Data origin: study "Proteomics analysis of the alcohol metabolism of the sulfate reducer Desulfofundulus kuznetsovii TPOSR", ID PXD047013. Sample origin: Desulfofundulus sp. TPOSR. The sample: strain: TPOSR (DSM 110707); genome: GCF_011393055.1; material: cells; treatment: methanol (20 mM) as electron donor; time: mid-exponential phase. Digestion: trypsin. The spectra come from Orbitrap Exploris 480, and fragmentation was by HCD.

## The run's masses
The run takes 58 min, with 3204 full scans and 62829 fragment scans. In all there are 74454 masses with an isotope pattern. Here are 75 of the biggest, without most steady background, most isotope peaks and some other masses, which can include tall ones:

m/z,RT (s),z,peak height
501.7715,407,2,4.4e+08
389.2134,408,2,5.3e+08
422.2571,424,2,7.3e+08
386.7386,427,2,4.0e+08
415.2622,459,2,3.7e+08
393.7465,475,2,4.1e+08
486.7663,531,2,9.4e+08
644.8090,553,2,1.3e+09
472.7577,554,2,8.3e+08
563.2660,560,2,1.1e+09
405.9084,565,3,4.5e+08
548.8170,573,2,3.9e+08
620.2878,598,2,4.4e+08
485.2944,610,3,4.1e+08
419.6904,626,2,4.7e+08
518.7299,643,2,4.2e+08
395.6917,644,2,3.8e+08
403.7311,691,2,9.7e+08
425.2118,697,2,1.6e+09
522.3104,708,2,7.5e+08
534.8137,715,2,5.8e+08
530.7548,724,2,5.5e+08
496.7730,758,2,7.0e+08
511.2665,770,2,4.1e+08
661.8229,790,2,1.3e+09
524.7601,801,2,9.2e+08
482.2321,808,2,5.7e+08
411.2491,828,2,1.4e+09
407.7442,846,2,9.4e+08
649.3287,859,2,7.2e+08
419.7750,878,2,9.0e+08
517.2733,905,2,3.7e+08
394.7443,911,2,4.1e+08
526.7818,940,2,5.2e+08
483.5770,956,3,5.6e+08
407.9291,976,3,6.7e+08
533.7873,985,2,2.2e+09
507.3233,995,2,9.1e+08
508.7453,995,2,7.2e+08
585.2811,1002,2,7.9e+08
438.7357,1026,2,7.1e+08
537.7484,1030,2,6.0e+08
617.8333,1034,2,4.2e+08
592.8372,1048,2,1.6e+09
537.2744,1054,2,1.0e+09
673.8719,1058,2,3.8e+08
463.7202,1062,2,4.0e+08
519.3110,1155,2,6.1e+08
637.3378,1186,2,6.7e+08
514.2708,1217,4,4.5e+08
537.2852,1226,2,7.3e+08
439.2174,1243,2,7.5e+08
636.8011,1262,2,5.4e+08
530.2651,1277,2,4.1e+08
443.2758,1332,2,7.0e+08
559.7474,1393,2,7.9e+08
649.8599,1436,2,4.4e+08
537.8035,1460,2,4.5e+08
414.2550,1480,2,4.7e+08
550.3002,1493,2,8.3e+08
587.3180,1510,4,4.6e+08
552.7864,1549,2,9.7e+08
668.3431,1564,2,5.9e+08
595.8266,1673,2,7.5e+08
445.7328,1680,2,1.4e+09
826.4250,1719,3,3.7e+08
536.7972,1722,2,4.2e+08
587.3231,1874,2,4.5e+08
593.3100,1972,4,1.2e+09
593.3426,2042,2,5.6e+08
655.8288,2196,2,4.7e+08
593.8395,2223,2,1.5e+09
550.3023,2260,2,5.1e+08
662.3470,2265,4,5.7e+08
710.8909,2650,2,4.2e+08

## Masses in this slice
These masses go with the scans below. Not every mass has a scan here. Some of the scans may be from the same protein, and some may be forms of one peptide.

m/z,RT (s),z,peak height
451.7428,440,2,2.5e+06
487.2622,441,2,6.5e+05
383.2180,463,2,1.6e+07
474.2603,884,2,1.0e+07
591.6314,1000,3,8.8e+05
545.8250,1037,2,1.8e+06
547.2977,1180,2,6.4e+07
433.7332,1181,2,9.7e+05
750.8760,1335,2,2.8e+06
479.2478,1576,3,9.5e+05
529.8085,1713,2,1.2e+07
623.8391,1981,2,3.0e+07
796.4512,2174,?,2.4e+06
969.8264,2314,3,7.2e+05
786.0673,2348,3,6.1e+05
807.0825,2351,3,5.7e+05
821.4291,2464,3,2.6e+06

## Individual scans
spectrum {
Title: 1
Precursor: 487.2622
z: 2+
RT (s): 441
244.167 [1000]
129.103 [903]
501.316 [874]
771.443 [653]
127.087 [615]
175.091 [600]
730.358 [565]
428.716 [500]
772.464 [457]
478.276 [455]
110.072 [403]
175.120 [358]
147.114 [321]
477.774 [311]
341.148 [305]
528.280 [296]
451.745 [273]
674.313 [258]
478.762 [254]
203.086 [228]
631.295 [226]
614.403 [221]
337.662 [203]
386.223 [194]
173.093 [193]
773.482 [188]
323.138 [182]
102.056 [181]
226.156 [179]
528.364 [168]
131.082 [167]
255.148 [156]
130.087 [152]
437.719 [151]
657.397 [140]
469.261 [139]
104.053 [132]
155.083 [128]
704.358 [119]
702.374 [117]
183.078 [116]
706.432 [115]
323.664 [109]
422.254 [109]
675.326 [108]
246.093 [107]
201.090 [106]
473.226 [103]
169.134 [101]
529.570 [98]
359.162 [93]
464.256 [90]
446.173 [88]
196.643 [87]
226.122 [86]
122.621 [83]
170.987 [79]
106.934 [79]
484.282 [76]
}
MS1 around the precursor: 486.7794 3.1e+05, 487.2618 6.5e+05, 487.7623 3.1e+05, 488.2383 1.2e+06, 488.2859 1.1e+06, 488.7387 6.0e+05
Assignments: 102.056 is immonium E | 104.053 is immonium M | 129.103 is y1-H2O | 130.087 is y1-NH3 | 147.114 is y1 | 175.091 is a2 | 203.086 is b2 | 226.156 is y2-H2O | 244.167 is y2 | 386.223 is y7 2+ | 446.173 is b4 | 451.745 is y8 2+ | 631.295 is b6 | 657.397 is y6 | 730.358 is b7 | 771.443 is y7
Suggested sequence: AMNEKGVPK (confident)

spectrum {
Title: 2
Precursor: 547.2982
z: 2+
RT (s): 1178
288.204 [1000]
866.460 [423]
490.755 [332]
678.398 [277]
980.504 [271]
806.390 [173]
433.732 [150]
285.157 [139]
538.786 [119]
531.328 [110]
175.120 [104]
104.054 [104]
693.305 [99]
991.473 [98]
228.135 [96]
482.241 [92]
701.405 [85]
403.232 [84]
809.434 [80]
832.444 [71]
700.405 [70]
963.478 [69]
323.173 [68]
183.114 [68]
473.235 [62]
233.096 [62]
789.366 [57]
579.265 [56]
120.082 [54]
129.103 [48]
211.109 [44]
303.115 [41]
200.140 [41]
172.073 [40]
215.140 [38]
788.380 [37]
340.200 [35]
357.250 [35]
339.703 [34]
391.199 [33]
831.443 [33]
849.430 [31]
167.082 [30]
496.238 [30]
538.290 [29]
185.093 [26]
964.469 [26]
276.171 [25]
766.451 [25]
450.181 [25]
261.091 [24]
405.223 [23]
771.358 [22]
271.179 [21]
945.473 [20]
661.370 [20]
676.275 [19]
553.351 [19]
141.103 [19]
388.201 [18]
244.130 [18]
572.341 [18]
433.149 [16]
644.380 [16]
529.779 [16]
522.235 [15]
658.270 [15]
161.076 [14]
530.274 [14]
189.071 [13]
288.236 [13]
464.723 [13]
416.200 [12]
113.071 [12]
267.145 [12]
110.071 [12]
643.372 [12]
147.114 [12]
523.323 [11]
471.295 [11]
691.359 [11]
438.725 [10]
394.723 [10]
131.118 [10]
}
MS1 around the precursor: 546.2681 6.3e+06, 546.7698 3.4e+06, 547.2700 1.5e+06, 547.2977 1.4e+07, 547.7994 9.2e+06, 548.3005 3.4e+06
Assignments: 104.054 is immonium M | 120.082 is immonium F | 161.076 is GM-CO internal | 172.073 is NG internal | 175.120 is y1 | 189.071 is GM internal | 200.140 is a2 | 211.109 is b2-NH3 | 228.135 is b2 | 244.130 is KD internal | 267.145 is b3-H2O | 271.179 is y2-NH3 | 276.171 is FK internal | 285.157 is b3 | 288.204 is y2 | 303.115 is NGM internal | 339.703 is y5 2+ | 388.201 is a4 | 391.199 is FKD internal | 403.232 is y3 | 405.223 is y6 2+ | 416.200 is b4 | 433.732 is y7 2+ | 450.181 is NGMF internal | 482.241 is y8-NH3 2+ | 490.755 is y8 2+ | 531.328 is y4 | 538.290 is precursor-H2O 2+ | 538.786 is precursor-NH3 2+ | 661.370 is y5-NH3 | 678.398 is y5 | 691.359 is b6 | 788.380 is b7-H2O | 789.366 is b7-NH3 | 806.390 is b7 | 809.434 is y6 | 849.430 is y7-NH3 | 866.460 is y7 | 963.478 is y8-NH3 | 980.504 is y8
Suggested sequence: INGMFKDIR (confident)
Another precursor seems to contribute: EMMGATNPLK (2+), giving 147.114 is y1 | 261.091 is b2 | 357.250 is y3 | 471.295 is y4 | 572.341 is y5 | 700.405 is y7 | 831.443 is y8

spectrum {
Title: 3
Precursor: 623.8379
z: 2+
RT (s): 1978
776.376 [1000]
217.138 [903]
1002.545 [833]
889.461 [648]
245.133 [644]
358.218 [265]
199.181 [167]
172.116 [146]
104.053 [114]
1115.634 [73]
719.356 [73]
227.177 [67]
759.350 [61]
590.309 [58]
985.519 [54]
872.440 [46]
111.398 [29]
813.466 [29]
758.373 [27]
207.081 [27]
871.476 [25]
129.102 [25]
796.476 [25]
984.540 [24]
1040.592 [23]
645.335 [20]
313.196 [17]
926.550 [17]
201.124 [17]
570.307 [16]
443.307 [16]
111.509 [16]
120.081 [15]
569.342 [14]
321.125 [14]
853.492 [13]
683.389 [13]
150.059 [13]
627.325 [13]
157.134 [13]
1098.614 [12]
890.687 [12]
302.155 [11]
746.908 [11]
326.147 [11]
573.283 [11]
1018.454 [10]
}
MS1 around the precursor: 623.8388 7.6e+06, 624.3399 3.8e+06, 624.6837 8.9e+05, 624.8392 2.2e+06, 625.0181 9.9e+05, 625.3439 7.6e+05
Assignments: 104.053 is immonium M | 150.059 is y1 | 199.181 is IL-CO internal | 207.081 is y2 | 217.138 is a2 | 227.177 is IL internal | 245.133 is b2 | 321.125 is y3 | 358.218 is b3 | 573.283 is y5-NH3 | 590.309 is y5 | 719.356 is y6 | 758.373 is y7-H2O | 759.350 is y7-NH3 | 776.376 is y7 | 813.466 is b7 | 872.440 is y8-NH3 | 889.461 is y8 | 926.550 is b8 | 984.540 is y9-H2O | 985.519 is y9-NH3 | 1002.545 is y9 | 1040.592 is b9 | 1098.614 is y10-NH3 | 1115.634 is y10
Suggested sequence: MILIGERINGM (confident)

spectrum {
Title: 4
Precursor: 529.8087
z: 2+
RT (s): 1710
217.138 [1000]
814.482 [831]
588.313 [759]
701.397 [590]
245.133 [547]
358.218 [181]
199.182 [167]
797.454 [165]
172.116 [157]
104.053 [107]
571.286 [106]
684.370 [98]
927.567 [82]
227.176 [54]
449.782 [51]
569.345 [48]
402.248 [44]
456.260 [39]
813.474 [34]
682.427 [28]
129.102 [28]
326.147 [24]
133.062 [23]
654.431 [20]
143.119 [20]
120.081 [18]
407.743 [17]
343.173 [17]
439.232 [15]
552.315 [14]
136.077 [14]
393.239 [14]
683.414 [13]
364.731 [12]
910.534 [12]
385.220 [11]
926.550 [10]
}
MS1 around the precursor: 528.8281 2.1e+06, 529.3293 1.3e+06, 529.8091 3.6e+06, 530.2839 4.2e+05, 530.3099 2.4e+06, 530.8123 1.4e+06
Compared with scan 3, this peptide measures about 188.06 Da lighter. Shared peaks include scan 3's b2, b3, b7 and b8. Shifted by that mass: that scan's y3 to 133.062 (y1 here), y5 to 402.248 (y3 here), y7 to 588.313 (y5 here), y8 to 701.397 (y6 here), y9 to 814.482 (y7 here).
Assignments: 104.053 is immonium M | 133.062 is y1 | 199.182 is IL-CO internal | 217.138 is a2 | 227.176 is IL internal | 245.133 is b2 | 343.173 is GER internal | 358.218 is b3 | 385.220 is y3-NH3 | 402.248 is y3 | 407.743 is y7 2+ | 456.260 is IGER internal | 571.286 is y5-NH3 | 588.313 is y5 | 684.370 is y6-NH3 | 701.397 is y6 | 797.454 is y7-NH3 | 813.474 is b7 | 814.482 is y7 | 910.534 is y8-NH3 | 926.550 is b8 | 927.567 is y8
Suggested sequence: MILIGERIN (confident)

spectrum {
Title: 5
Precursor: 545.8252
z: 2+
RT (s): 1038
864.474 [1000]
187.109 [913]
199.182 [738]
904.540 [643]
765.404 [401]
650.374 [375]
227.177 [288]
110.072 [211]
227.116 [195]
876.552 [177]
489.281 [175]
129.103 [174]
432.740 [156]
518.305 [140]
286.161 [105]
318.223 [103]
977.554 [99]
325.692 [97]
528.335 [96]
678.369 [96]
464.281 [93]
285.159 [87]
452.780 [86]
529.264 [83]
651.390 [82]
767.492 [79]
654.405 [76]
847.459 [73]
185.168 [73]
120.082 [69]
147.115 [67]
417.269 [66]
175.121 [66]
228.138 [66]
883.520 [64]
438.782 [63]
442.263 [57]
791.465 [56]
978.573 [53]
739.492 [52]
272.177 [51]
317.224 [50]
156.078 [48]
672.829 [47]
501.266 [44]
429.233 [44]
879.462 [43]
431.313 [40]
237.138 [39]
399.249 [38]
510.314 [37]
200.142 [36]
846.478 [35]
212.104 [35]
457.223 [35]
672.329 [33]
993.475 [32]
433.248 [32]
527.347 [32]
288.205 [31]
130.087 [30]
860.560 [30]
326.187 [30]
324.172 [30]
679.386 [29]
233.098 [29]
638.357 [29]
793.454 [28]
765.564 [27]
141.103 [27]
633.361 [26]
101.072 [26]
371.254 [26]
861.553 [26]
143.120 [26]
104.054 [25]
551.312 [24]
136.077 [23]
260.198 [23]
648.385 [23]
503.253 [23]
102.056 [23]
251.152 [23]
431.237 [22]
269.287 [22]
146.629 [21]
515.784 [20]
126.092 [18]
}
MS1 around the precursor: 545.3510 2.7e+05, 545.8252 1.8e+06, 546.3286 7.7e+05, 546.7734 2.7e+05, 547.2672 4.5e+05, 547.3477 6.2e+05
Assignments: 110.072 is immonium H | 187.109 is y2 | 199.182 is a2 | 227.177 is b2 | 251.152 is IH internal | 324.172 is y3 | 325.692 is y6 2+ | 432.740 is y8 2+ | 452.780 is b8 2+ | 489.281 is y9 2+ | 650.374 is y6 | 654.405 is b6 | 765.404 is y7 | 864.474 is y8 | 876.552 is a8 | 904.540 is b8 | 977.554 is y9
Suggested sequence: LIVDGRIHPA (confident)

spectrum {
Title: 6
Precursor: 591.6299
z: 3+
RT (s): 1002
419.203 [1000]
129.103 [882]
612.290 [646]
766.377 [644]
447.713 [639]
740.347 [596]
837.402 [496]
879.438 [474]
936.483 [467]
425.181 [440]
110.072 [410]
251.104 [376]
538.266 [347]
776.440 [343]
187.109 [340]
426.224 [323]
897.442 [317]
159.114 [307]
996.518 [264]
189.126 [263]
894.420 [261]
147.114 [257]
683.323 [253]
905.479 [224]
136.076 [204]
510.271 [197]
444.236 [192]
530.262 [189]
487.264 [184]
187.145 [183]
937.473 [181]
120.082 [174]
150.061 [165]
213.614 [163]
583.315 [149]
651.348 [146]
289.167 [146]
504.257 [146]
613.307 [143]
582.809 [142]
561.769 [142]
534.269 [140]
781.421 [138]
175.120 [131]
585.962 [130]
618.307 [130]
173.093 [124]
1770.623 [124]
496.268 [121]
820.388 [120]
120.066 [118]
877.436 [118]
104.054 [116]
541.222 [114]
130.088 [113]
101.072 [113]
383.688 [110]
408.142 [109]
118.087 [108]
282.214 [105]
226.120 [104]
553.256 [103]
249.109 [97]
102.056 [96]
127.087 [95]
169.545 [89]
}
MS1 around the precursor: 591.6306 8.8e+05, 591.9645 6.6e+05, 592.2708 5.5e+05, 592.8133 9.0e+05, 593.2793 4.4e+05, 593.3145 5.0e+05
Assignments: 102.056 is immonium E | 110.072 is immonium H | 173.093 is b2 | 175.120 is y1 | 213.614 is y4 2+ | 226.120 is PGA internal | 289.167 is y3 | 383.688 is b7 2+ | 419.203 is y9 2+ | 425.181 is b4 | 426.224 is y4 | 447.713 is y10 2+ | 504.257 is y11 2+ | 510.271 is a5 | 534.269 is y16 3+ | 538.266 is b5 | 553.256 is y12-NH3 2+ | 561.769 is y12 2+ | 585.962 is precursor-NH3 3+ | 612.290 is y6 | 618.307 is y13 2+ | 651.348 is b6 | 683.323 is y7 | 740.347 is y8 | 766.377 is b7 | 837.402 is y9 | 894.420 is y10 | 936.483 is b9
Suggested sequence: TADHIIDIGPGAGEHGGR (confident)

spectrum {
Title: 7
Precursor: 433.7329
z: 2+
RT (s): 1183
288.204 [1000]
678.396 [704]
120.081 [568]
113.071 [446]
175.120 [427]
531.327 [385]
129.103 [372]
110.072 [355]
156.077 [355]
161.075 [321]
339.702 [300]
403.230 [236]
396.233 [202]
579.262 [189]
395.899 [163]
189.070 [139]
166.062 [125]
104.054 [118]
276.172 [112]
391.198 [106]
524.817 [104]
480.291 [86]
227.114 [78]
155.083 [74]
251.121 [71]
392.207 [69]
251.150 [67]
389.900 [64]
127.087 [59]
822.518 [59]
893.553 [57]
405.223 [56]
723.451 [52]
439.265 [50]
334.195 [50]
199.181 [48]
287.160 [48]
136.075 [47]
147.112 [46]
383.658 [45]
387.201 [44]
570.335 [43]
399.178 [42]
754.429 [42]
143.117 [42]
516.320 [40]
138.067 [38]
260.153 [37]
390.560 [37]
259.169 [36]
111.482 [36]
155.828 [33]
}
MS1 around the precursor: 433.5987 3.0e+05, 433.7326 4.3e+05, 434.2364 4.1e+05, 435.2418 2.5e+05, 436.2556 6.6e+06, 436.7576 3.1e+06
Relative to scan 2, the neutral mass is about 227.13 Da lighter. The two peak together, so the shorter may have broken off the longer in the ion source. Recurring here: that scan's y1, y2, y3, y4, y5, y5 2+ and y6 2+. Moved by the same mass: that scan's b4 to 189.070 (b2 here), b7 to 579.262 (b5 here).
Assignments: 104.054 is immonium M | 120.081 is immonium F | 161.075 is a2 | 175.120 is y1 | 189.070 is b2 | 276.172 is FK internal | 288.204 is y2 | 339.702 is y5 2+ | 391.198 is FKD internal | 403.230 is y3 | 405.223 is y6 2+ | 531.327 is y4 | 579.262 is b5 | 678.396 is y5
Suggested sequence: GMFKDIR (confident)

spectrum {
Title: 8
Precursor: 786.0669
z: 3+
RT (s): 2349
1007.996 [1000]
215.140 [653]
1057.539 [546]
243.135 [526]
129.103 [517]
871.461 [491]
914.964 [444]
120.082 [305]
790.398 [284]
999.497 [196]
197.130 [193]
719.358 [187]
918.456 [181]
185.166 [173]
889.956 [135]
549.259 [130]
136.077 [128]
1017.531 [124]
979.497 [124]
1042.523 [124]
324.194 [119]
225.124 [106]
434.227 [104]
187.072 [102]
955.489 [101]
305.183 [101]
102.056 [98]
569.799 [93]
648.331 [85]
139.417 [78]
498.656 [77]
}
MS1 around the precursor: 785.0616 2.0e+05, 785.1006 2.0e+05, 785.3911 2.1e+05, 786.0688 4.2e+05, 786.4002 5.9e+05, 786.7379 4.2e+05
Assignments: 102.056 is a1 | 129.103 is y1-H2O | 187.072 is GE internal | 215.140 is a2 | 225.124 is b2-H2O | 243.135 is b2 | 305.183 is y3 | 324.194 is b3-H2O | 434.227 is y4 | 549.259 is y5 | 648.331 is y6 | 719.358 is y7 | 790.398 is y8 | 871.461 is y17 2+ | 914.964 is y18 2+ | 918.456 is y9 | 979.497 is y19 2+ | 999.497 is y10-H2O | 1007.996 is y20 2+ | 1017.531 is y10 | 1057.539 is y21 2+
Suggested sequence: ELVGESPNGWKAAVQAAVDEASK (confident)

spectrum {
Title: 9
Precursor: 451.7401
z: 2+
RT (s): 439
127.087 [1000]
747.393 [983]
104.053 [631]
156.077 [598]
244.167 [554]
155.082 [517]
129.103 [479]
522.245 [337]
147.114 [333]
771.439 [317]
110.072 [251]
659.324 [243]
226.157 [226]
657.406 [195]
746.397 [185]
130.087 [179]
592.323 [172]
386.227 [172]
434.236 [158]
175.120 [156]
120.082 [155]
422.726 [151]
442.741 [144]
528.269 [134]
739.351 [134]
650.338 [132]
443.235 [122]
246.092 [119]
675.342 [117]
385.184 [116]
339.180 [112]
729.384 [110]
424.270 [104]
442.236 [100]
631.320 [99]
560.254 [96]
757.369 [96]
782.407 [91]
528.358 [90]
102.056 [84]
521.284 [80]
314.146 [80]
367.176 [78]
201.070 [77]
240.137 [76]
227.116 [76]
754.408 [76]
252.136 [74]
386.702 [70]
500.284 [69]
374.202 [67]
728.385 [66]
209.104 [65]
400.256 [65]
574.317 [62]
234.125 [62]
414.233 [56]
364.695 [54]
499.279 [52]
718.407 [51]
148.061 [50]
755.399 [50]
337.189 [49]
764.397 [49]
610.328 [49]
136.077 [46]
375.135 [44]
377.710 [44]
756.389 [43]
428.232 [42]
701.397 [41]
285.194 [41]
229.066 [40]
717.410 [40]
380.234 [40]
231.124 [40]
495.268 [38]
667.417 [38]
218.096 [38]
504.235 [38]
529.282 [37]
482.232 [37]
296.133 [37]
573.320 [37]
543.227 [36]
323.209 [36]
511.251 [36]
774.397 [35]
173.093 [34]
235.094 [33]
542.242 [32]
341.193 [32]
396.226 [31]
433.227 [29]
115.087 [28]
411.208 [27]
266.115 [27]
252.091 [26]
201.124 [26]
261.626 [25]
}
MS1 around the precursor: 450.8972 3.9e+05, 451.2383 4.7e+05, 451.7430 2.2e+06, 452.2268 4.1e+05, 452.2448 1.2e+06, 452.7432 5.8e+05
Compared with scan 1, the neutral mass is about 71.04 Da lighter. Shared peaks include that scan's y1, y2, y6, y7 and y7 2+. Moved by the same mass: that scan's b4 to 375.135 (b3 here), b6 to 560.254 (b5 here), b7 to 659.324 (b6 here).
Assignments: 102.056 is immonium E | 104.053 is immonium M | 129.103 is y1-H2O | 130.087 is y1-NH3 | 147.114 is y1 | 218.096 is a2 | 226.157 is y2-H2O | 229.066 is b2-NH3 | 244.167 is y2 | 246.092 is b2 | 285.194 is KGV internal | 375.135 is b3 | 377.710 is y7-NH3 2+ | 386.227 is y7 2+ | 400.256 is y4 | 442.741 is precursor-H2O 2+ | 443.235 is precursor-NH3 2+ | 528.358 is y5 | 542.242 is b5-H2O | 543.227 is b5-NH3 | 560.254 is b5 | 657.406 is y6 | 659.324 is b6 | 728.385 is a7 | 739.351 is b7-NH3 | 754.408 is y7-NH3 | 756.389 is b7 | 771.439 is y7
Suggested sequence: MNEKGVPK (fairly confident)

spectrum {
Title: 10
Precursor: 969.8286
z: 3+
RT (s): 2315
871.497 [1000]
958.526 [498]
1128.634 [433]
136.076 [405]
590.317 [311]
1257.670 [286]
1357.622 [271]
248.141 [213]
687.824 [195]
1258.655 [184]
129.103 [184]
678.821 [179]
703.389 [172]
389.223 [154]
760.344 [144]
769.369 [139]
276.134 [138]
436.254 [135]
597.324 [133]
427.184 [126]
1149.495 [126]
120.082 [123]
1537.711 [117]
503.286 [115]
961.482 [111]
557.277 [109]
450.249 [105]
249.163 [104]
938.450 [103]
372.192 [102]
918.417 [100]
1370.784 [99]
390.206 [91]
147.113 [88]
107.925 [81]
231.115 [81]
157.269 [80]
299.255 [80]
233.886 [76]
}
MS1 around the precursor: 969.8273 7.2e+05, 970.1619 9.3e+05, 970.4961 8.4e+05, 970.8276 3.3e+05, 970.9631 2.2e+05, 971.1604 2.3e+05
Assignments: 120.082 is immonium F | 129.103 is y1-H2O | 136.076 is immonium Y | 147.113 is y1 | 248.141 is a2 | 276.134 is b2 | 372.192 is b3-NH3 | 389.223 is b3 | 390.206 is y3 | 427.184 is PDVD internal | 436.254 is y8 2+ | 503.286 is y4 | 557.277 is b5-NH3 | 590.317 is y5 | 597.324 is PAISID internal | 678.821 is b12-H2O 2+ | 687.824 is b12 2+ | 760.344 is b13-H2O 2+ | 769.369 is b13 2+ | 871.497 is y8 | 958.526 is y9 | 1128.634 is y11 | 1257.670 is y12 | 1357.622 is b12-NH3 | 1537.711 is b13
Suggested sequence: QFLGQMDKPDVDYIEGLSPAISIDQK (fairly confident)

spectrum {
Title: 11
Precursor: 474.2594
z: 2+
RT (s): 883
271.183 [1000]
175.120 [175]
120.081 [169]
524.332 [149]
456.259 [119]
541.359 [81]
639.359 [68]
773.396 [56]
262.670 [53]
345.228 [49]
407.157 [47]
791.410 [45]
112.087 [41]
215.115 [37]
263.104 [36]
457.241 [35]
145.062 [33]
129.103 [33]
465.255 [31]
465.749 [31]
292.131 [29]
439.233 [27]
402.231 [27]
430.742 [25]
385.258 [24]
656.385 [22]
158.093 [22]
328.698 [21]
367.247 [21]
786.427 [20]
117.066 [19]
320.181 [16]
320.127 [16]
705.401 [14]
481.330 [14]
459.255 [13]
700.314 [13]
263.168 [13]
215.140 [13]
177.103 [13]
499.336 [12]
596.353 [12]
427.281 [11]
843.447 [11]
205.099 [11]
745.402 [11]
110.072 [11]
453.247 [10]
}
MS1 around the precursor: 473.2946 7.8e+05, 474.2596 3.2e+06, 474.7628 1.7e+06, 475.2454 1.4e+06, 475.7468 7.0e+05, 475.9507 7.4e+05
Assignments: 112.087 is immonium R-NH3 | 117.066 is a2 | 120.081 is immonium F | 145.062 is b2 | 158.093 is y1-NH3 | 175.120 is y1 | 177.103 is GF-CO internal | 205.099 is GF internal | 262.670 is y4-NH3 2+ | 263.104 is FD internal | 271.183 is y4 2+ | 292.131 is b3 | 320.127 is GFD internal | 320.181 is y5-NH3 2+ | 328.698 is y5 2+ | 367.247 is PIR internal | 402.231 is y6 2+ | 407.157 is b4 | 427.281 is y3-NH3 | 430.742 is y7 2+ | 465.255 is precursor-H2O 2+ | 465.749 is precursor-NH3 2+ | 524.332 is y4-NH3 | 541.359 is y4 | 639.359 is y5-NH3 | 656.385 is y5 | 745.402 is a7 | 773.396 is b7 | 786.427 is y6-NH3 | 843.447 is y7-NH3
Suggested sequence: SGFDPIRR (confident)

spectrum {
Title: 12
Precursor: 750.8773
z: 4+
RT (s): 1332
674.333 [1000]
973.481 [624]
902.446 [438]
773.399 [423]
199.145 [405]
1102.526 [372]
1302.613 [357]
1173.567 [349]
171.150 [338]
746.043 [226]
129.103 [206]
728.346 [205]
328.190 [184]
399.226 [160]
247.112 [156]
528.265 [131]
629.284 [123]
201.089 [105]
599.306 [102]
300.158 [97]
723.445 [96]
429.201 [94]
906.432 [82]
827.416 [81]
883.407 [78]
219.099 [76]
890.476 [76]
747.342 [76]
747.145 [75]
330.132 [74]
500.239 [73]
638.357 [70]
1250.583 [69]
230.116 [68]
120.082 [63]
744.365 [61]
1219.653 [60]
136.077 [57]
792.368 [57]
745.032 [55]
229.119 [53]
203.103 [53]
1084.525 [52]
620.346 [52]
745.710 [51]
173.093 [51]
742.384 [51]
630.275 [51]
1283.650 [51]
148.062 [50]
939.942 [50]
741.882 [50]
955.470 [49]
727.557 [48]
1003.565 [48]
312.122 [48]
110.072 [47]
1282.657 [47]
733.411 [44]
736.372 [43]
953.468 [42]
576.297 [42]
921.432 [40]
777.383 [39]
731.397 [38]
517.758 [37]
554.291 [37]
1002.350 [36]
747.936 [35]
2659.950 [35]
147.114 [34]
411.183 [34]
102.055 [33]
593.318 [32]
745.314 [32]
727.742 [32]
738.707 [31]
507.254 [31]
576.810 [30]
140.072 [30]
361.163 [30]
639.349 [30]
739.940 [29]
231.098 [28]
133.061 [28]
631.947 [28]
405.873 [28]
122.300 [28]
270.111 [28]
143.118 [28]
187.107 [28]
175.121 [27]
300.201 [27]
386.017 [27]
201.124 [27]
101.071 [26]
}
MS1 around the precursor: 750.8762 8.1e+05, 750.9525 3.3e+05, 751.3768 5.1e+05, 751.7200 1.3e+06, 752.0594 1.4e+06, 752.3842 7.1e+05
Assignments: no ion series assigned
Suggested sequence: none found

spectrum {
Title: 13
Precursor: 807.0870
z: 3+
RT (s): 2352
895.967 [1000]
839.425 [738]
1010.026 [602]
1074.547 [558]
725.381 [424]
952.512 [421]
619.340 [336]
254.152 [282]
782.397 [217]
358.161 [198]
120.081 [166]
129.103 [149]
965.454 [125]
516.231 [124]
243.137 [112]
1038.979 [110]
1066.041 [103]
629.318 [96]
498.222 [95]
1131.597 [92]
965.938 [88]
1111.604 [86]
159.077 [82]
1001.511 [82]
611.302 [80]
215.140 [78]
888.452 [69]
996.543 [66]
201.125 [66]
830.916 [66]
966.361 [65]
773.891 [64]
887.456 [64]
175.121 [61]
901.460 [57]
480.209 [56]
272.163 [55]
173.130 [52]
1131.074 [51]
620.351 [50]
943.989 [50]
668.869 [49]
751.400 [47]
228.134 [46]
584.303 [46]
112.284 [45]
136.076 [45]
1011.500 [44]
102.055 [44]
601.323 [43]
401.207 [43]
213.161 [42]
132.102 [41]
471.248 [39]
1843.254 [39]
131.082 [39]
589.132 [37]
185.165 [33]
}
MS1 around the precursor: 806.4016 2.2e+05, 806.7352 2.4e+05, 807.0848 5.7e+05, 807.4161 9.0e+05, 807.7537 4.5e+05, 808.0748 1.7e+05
Assignments: 102.055 is immonium E | 131.082 is a2 | 136.076 is immonium Y | 159.077 is b2 | 173.130 is SI-CO internal | 175.121 is y1 | 201.125 is SI internal | 215.140 is TL internal | 228.134 is LN internal | 243.137 is LE internal | 254.152 is b3-H2O | 272.163 is b3 | 358.161 is LED internal | 401.207 is b4 | 471.248 is LEDI internal | 498.222 is b5-H2O | 516.231 is b5 | 601.323 is a6 | 611.302 is b6-H2O | 619.340 is y11 2+ | 629.318 is b6 | 725.381 is y13 2+ | 773.891 is y14-NH3 2+ | 782.397 is y14 2+ | 830.916 is y15-NH3 2+ | 839.425 is y15 2+ | 887.456 is y16-NH3 2+ | 895.967 is y16 2+ | 943.989 is y17-NH3 2+ | 952.512 is y17 2+ | 1001.511 is y18-NH3 2+ | 1010.026 is y18 2+ | 1066.041 is y19-NH3 2+ | 1074.547 is y19 2+ | 1131.074 is y20 2+
Suggested sequence: GTLEDILNNPDSITGQYLSGRR (fairly confident)

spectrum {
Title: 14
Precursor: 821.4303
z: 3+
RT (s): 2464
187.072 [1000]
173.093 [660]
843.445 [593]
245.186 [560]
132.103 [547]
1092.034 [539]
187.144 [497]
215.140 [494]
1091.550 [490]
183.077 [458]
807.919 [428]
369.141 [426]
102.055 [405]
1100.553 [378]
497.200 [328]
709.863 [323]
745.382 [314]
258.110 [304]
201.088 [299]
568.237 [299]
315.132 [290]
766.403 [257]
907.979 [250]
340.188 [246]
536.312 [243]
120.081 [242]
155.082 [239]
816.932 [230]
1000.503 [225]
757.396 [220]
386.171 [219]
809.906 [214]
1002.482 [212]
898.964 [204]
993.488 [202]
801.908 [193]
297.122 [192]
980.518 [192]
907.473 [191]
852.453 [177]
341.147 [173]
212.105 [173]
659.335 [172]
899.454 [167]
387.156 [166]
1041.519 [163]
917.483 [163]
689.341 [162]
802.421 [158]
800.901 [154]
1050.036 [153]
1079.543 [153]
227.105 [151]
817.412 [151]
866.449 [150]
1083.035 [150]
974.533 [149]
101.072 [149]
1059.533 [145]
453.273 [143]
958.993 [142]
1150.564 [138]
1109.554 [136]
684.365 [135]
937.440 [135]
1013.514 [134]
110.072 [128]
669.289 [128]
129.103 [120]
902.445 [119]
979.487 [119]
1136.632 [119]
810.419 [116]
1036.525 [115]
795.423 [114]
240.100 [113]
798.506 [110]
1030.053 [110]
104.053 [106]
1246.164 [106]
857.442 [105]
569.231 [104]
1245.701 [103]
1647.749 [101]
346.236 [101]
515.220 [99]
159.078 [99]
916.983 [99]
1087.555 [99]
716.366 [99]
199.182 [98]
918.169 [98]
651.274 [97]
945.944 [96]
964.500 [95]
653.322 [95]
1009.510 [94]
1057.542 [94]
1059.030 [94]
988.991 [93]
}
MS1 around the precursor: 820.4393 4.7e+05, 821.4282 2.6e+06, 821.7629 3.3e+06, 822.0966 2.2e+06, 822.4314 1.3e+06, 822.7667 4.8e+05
Assignments: 101.072 is immonium Q | 102.055 is a1 | 110.072 is immonium H | 120.081 is immonium F | 132.103 is y1 | 173.093 is a2 | 183.077 is b2-H2O | 201.088 is b2 | 240.100 is b3-H2O | 245.186 is y2 | 258.110 is b3 | 297.122 is GEQ-H2O internal | 315.132 is GEQ internal | 340.188 is PEL internal | 346.236 is y3 | 369.141 is b4-H2O | 386.171 is AGEQ internal | 387.156 is b4 | 453.273 is PELI internal | 497.200 is b5-H2O | 515.220 is b5 | 568.237 is b6-H2O | 569.231 is b6-NH3 | 669.289 is b7-H2O | 798.506 is y7 | 937.440 is b18-NH3 2+ | 945.944 is b18 2+ | 974.533 is y18 2+ | 993.488 is b19-H2O 2+ | 1002.482 is b19 2+ | 1030.053 is y19-NH3 2+ | 1050.036 is b20-H2O 2+ | 1059.030 is b20 2+ | 1059.533 is b20 2+ M+1 | 1100.553 is b21-H2O 2+ | 1109.554 is b21 2+ | 1647.749 is b16-NH3
Suggested sequence: EAGEQATFETGVHGLHPELITLL (fairly confident)

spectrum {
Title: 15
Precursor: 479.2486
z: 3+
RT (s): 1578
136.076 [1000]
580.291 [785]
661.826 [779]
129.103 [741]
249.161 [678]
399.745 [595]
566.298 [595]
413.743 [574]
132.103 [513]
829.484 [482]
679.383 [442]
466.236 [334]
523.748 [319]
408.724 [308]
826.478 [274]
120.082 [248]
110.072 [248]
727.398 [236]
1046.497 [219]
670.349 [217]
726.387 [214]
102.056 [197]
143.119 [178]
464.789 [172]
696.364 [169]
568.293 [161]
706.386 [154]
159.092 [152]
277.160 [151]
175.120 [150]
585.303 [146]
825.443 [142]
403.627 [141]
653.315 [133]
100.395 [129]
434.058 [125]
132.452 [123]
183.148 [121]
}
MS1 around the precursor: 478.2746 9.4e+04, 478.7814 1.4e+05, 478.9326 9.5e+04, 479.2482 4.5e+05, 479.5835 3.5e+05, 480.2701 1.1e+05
Assignments: 102.056 is immonium E | 110.072 is immonium H | 136.076 is immonium Y | 175.120 is y1 | 249.161 is a2 | 277.160 is b2 | 408.724 is y6 2+ | 466.236 is y7 2+ | 523.748 is y8 2+ | 566.298 is y4 | 580.291 is y9 2+ | 653.315 is y10-NH3 2+ | 661.826 is y10 2+ | 679.383 is y5 | 1046.497 is y8
Suggested sequence: IYLDDHLYVER (confident)

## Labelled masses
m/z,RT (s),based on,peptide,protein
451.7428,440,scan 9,MNEKGVPK,Methyltetrahydrofolate--corrinoid methyltransferase (A0A6N7ISZ0)
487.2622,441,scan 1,AMNEKGVPK,Methyltetrahydrofolate--corrinoid methyltransferase (A0A6N7ISZ0)
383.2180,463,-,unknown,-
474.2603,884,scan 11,SGFDPIRR,rny
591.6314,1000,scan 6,TADHIIDIGPGAGEHGGR,uvrA
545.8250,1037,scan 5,LIVDGRIHPA,rny
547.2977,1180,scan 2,INGMFKDIR,Methyltetrahydrofolate--corrinoid methyltransferase (A0A6N7ISZ0)
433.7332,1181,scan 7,GMFKDIR,Methyltetrahydrofolate--corrinoid methyltransferase (A0A6N7ISZ0)
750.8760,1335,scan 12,unknown,-
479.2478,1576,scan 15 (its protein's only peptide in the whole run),IYLDDHLYVER,"Cof subfamily of IIB subfamily of haloacid dehalogenase superfamily/HAD-superfamily hydrolase, subfamily IIB (A0A1M6C419) (rests on one peptide)"
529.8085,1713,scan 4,MILIGERIN,Methyltetrahydrofolate--corrinoid methyltransferase (A0A6N7ISZ0)
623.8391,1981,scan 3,MILIGERINGM,Methyltetrahydrofolate--corrinoid methyltransferase (A0A6N7ISZ0)
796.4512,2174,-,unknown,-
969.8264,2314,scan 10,QFLGQMDKPDVDYIEGLSPAISIDQK,uvrA
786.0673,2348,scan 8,ELVGESPNGWKAAVQAAVDEASK,Dodecin domain-containing protein (A0A1M6HDV8)
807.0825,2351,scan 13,GTLEDILNNPDSITGQYLSGRR,uvrA
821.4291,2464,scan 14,EAGEQATFETGVHGLHPELITLL,rny

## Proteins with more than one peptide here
- Scans 1, 2, 3, 4, 7 and 9: 6 peptides of Methyltetrahydrofolate--corrinoid methyltransferase (GFC01_12460, A0A6N7ISZ0, Desulfofundulus thermobenzoicus). These scans cover residues 1-16 and 125-133 of its 264 residues.
- Scans 5, 11 and 14: 3 peptides of Ribonuclease Y (rny, A0A1M6B8V6, Desulfofundulus thermosubterraneus). These scans cover residues 248-255, 265-274 and 293-315 of its 512 residues.
- Scans 6, 10 and 13: 3 peptides of UvrABC system protein A (uvrA, A0A1M6C3E3, Desulfofundulus thermosubterraneus). These scans cover residues 64-89, 550-567 and 572-593 of its 965 residues.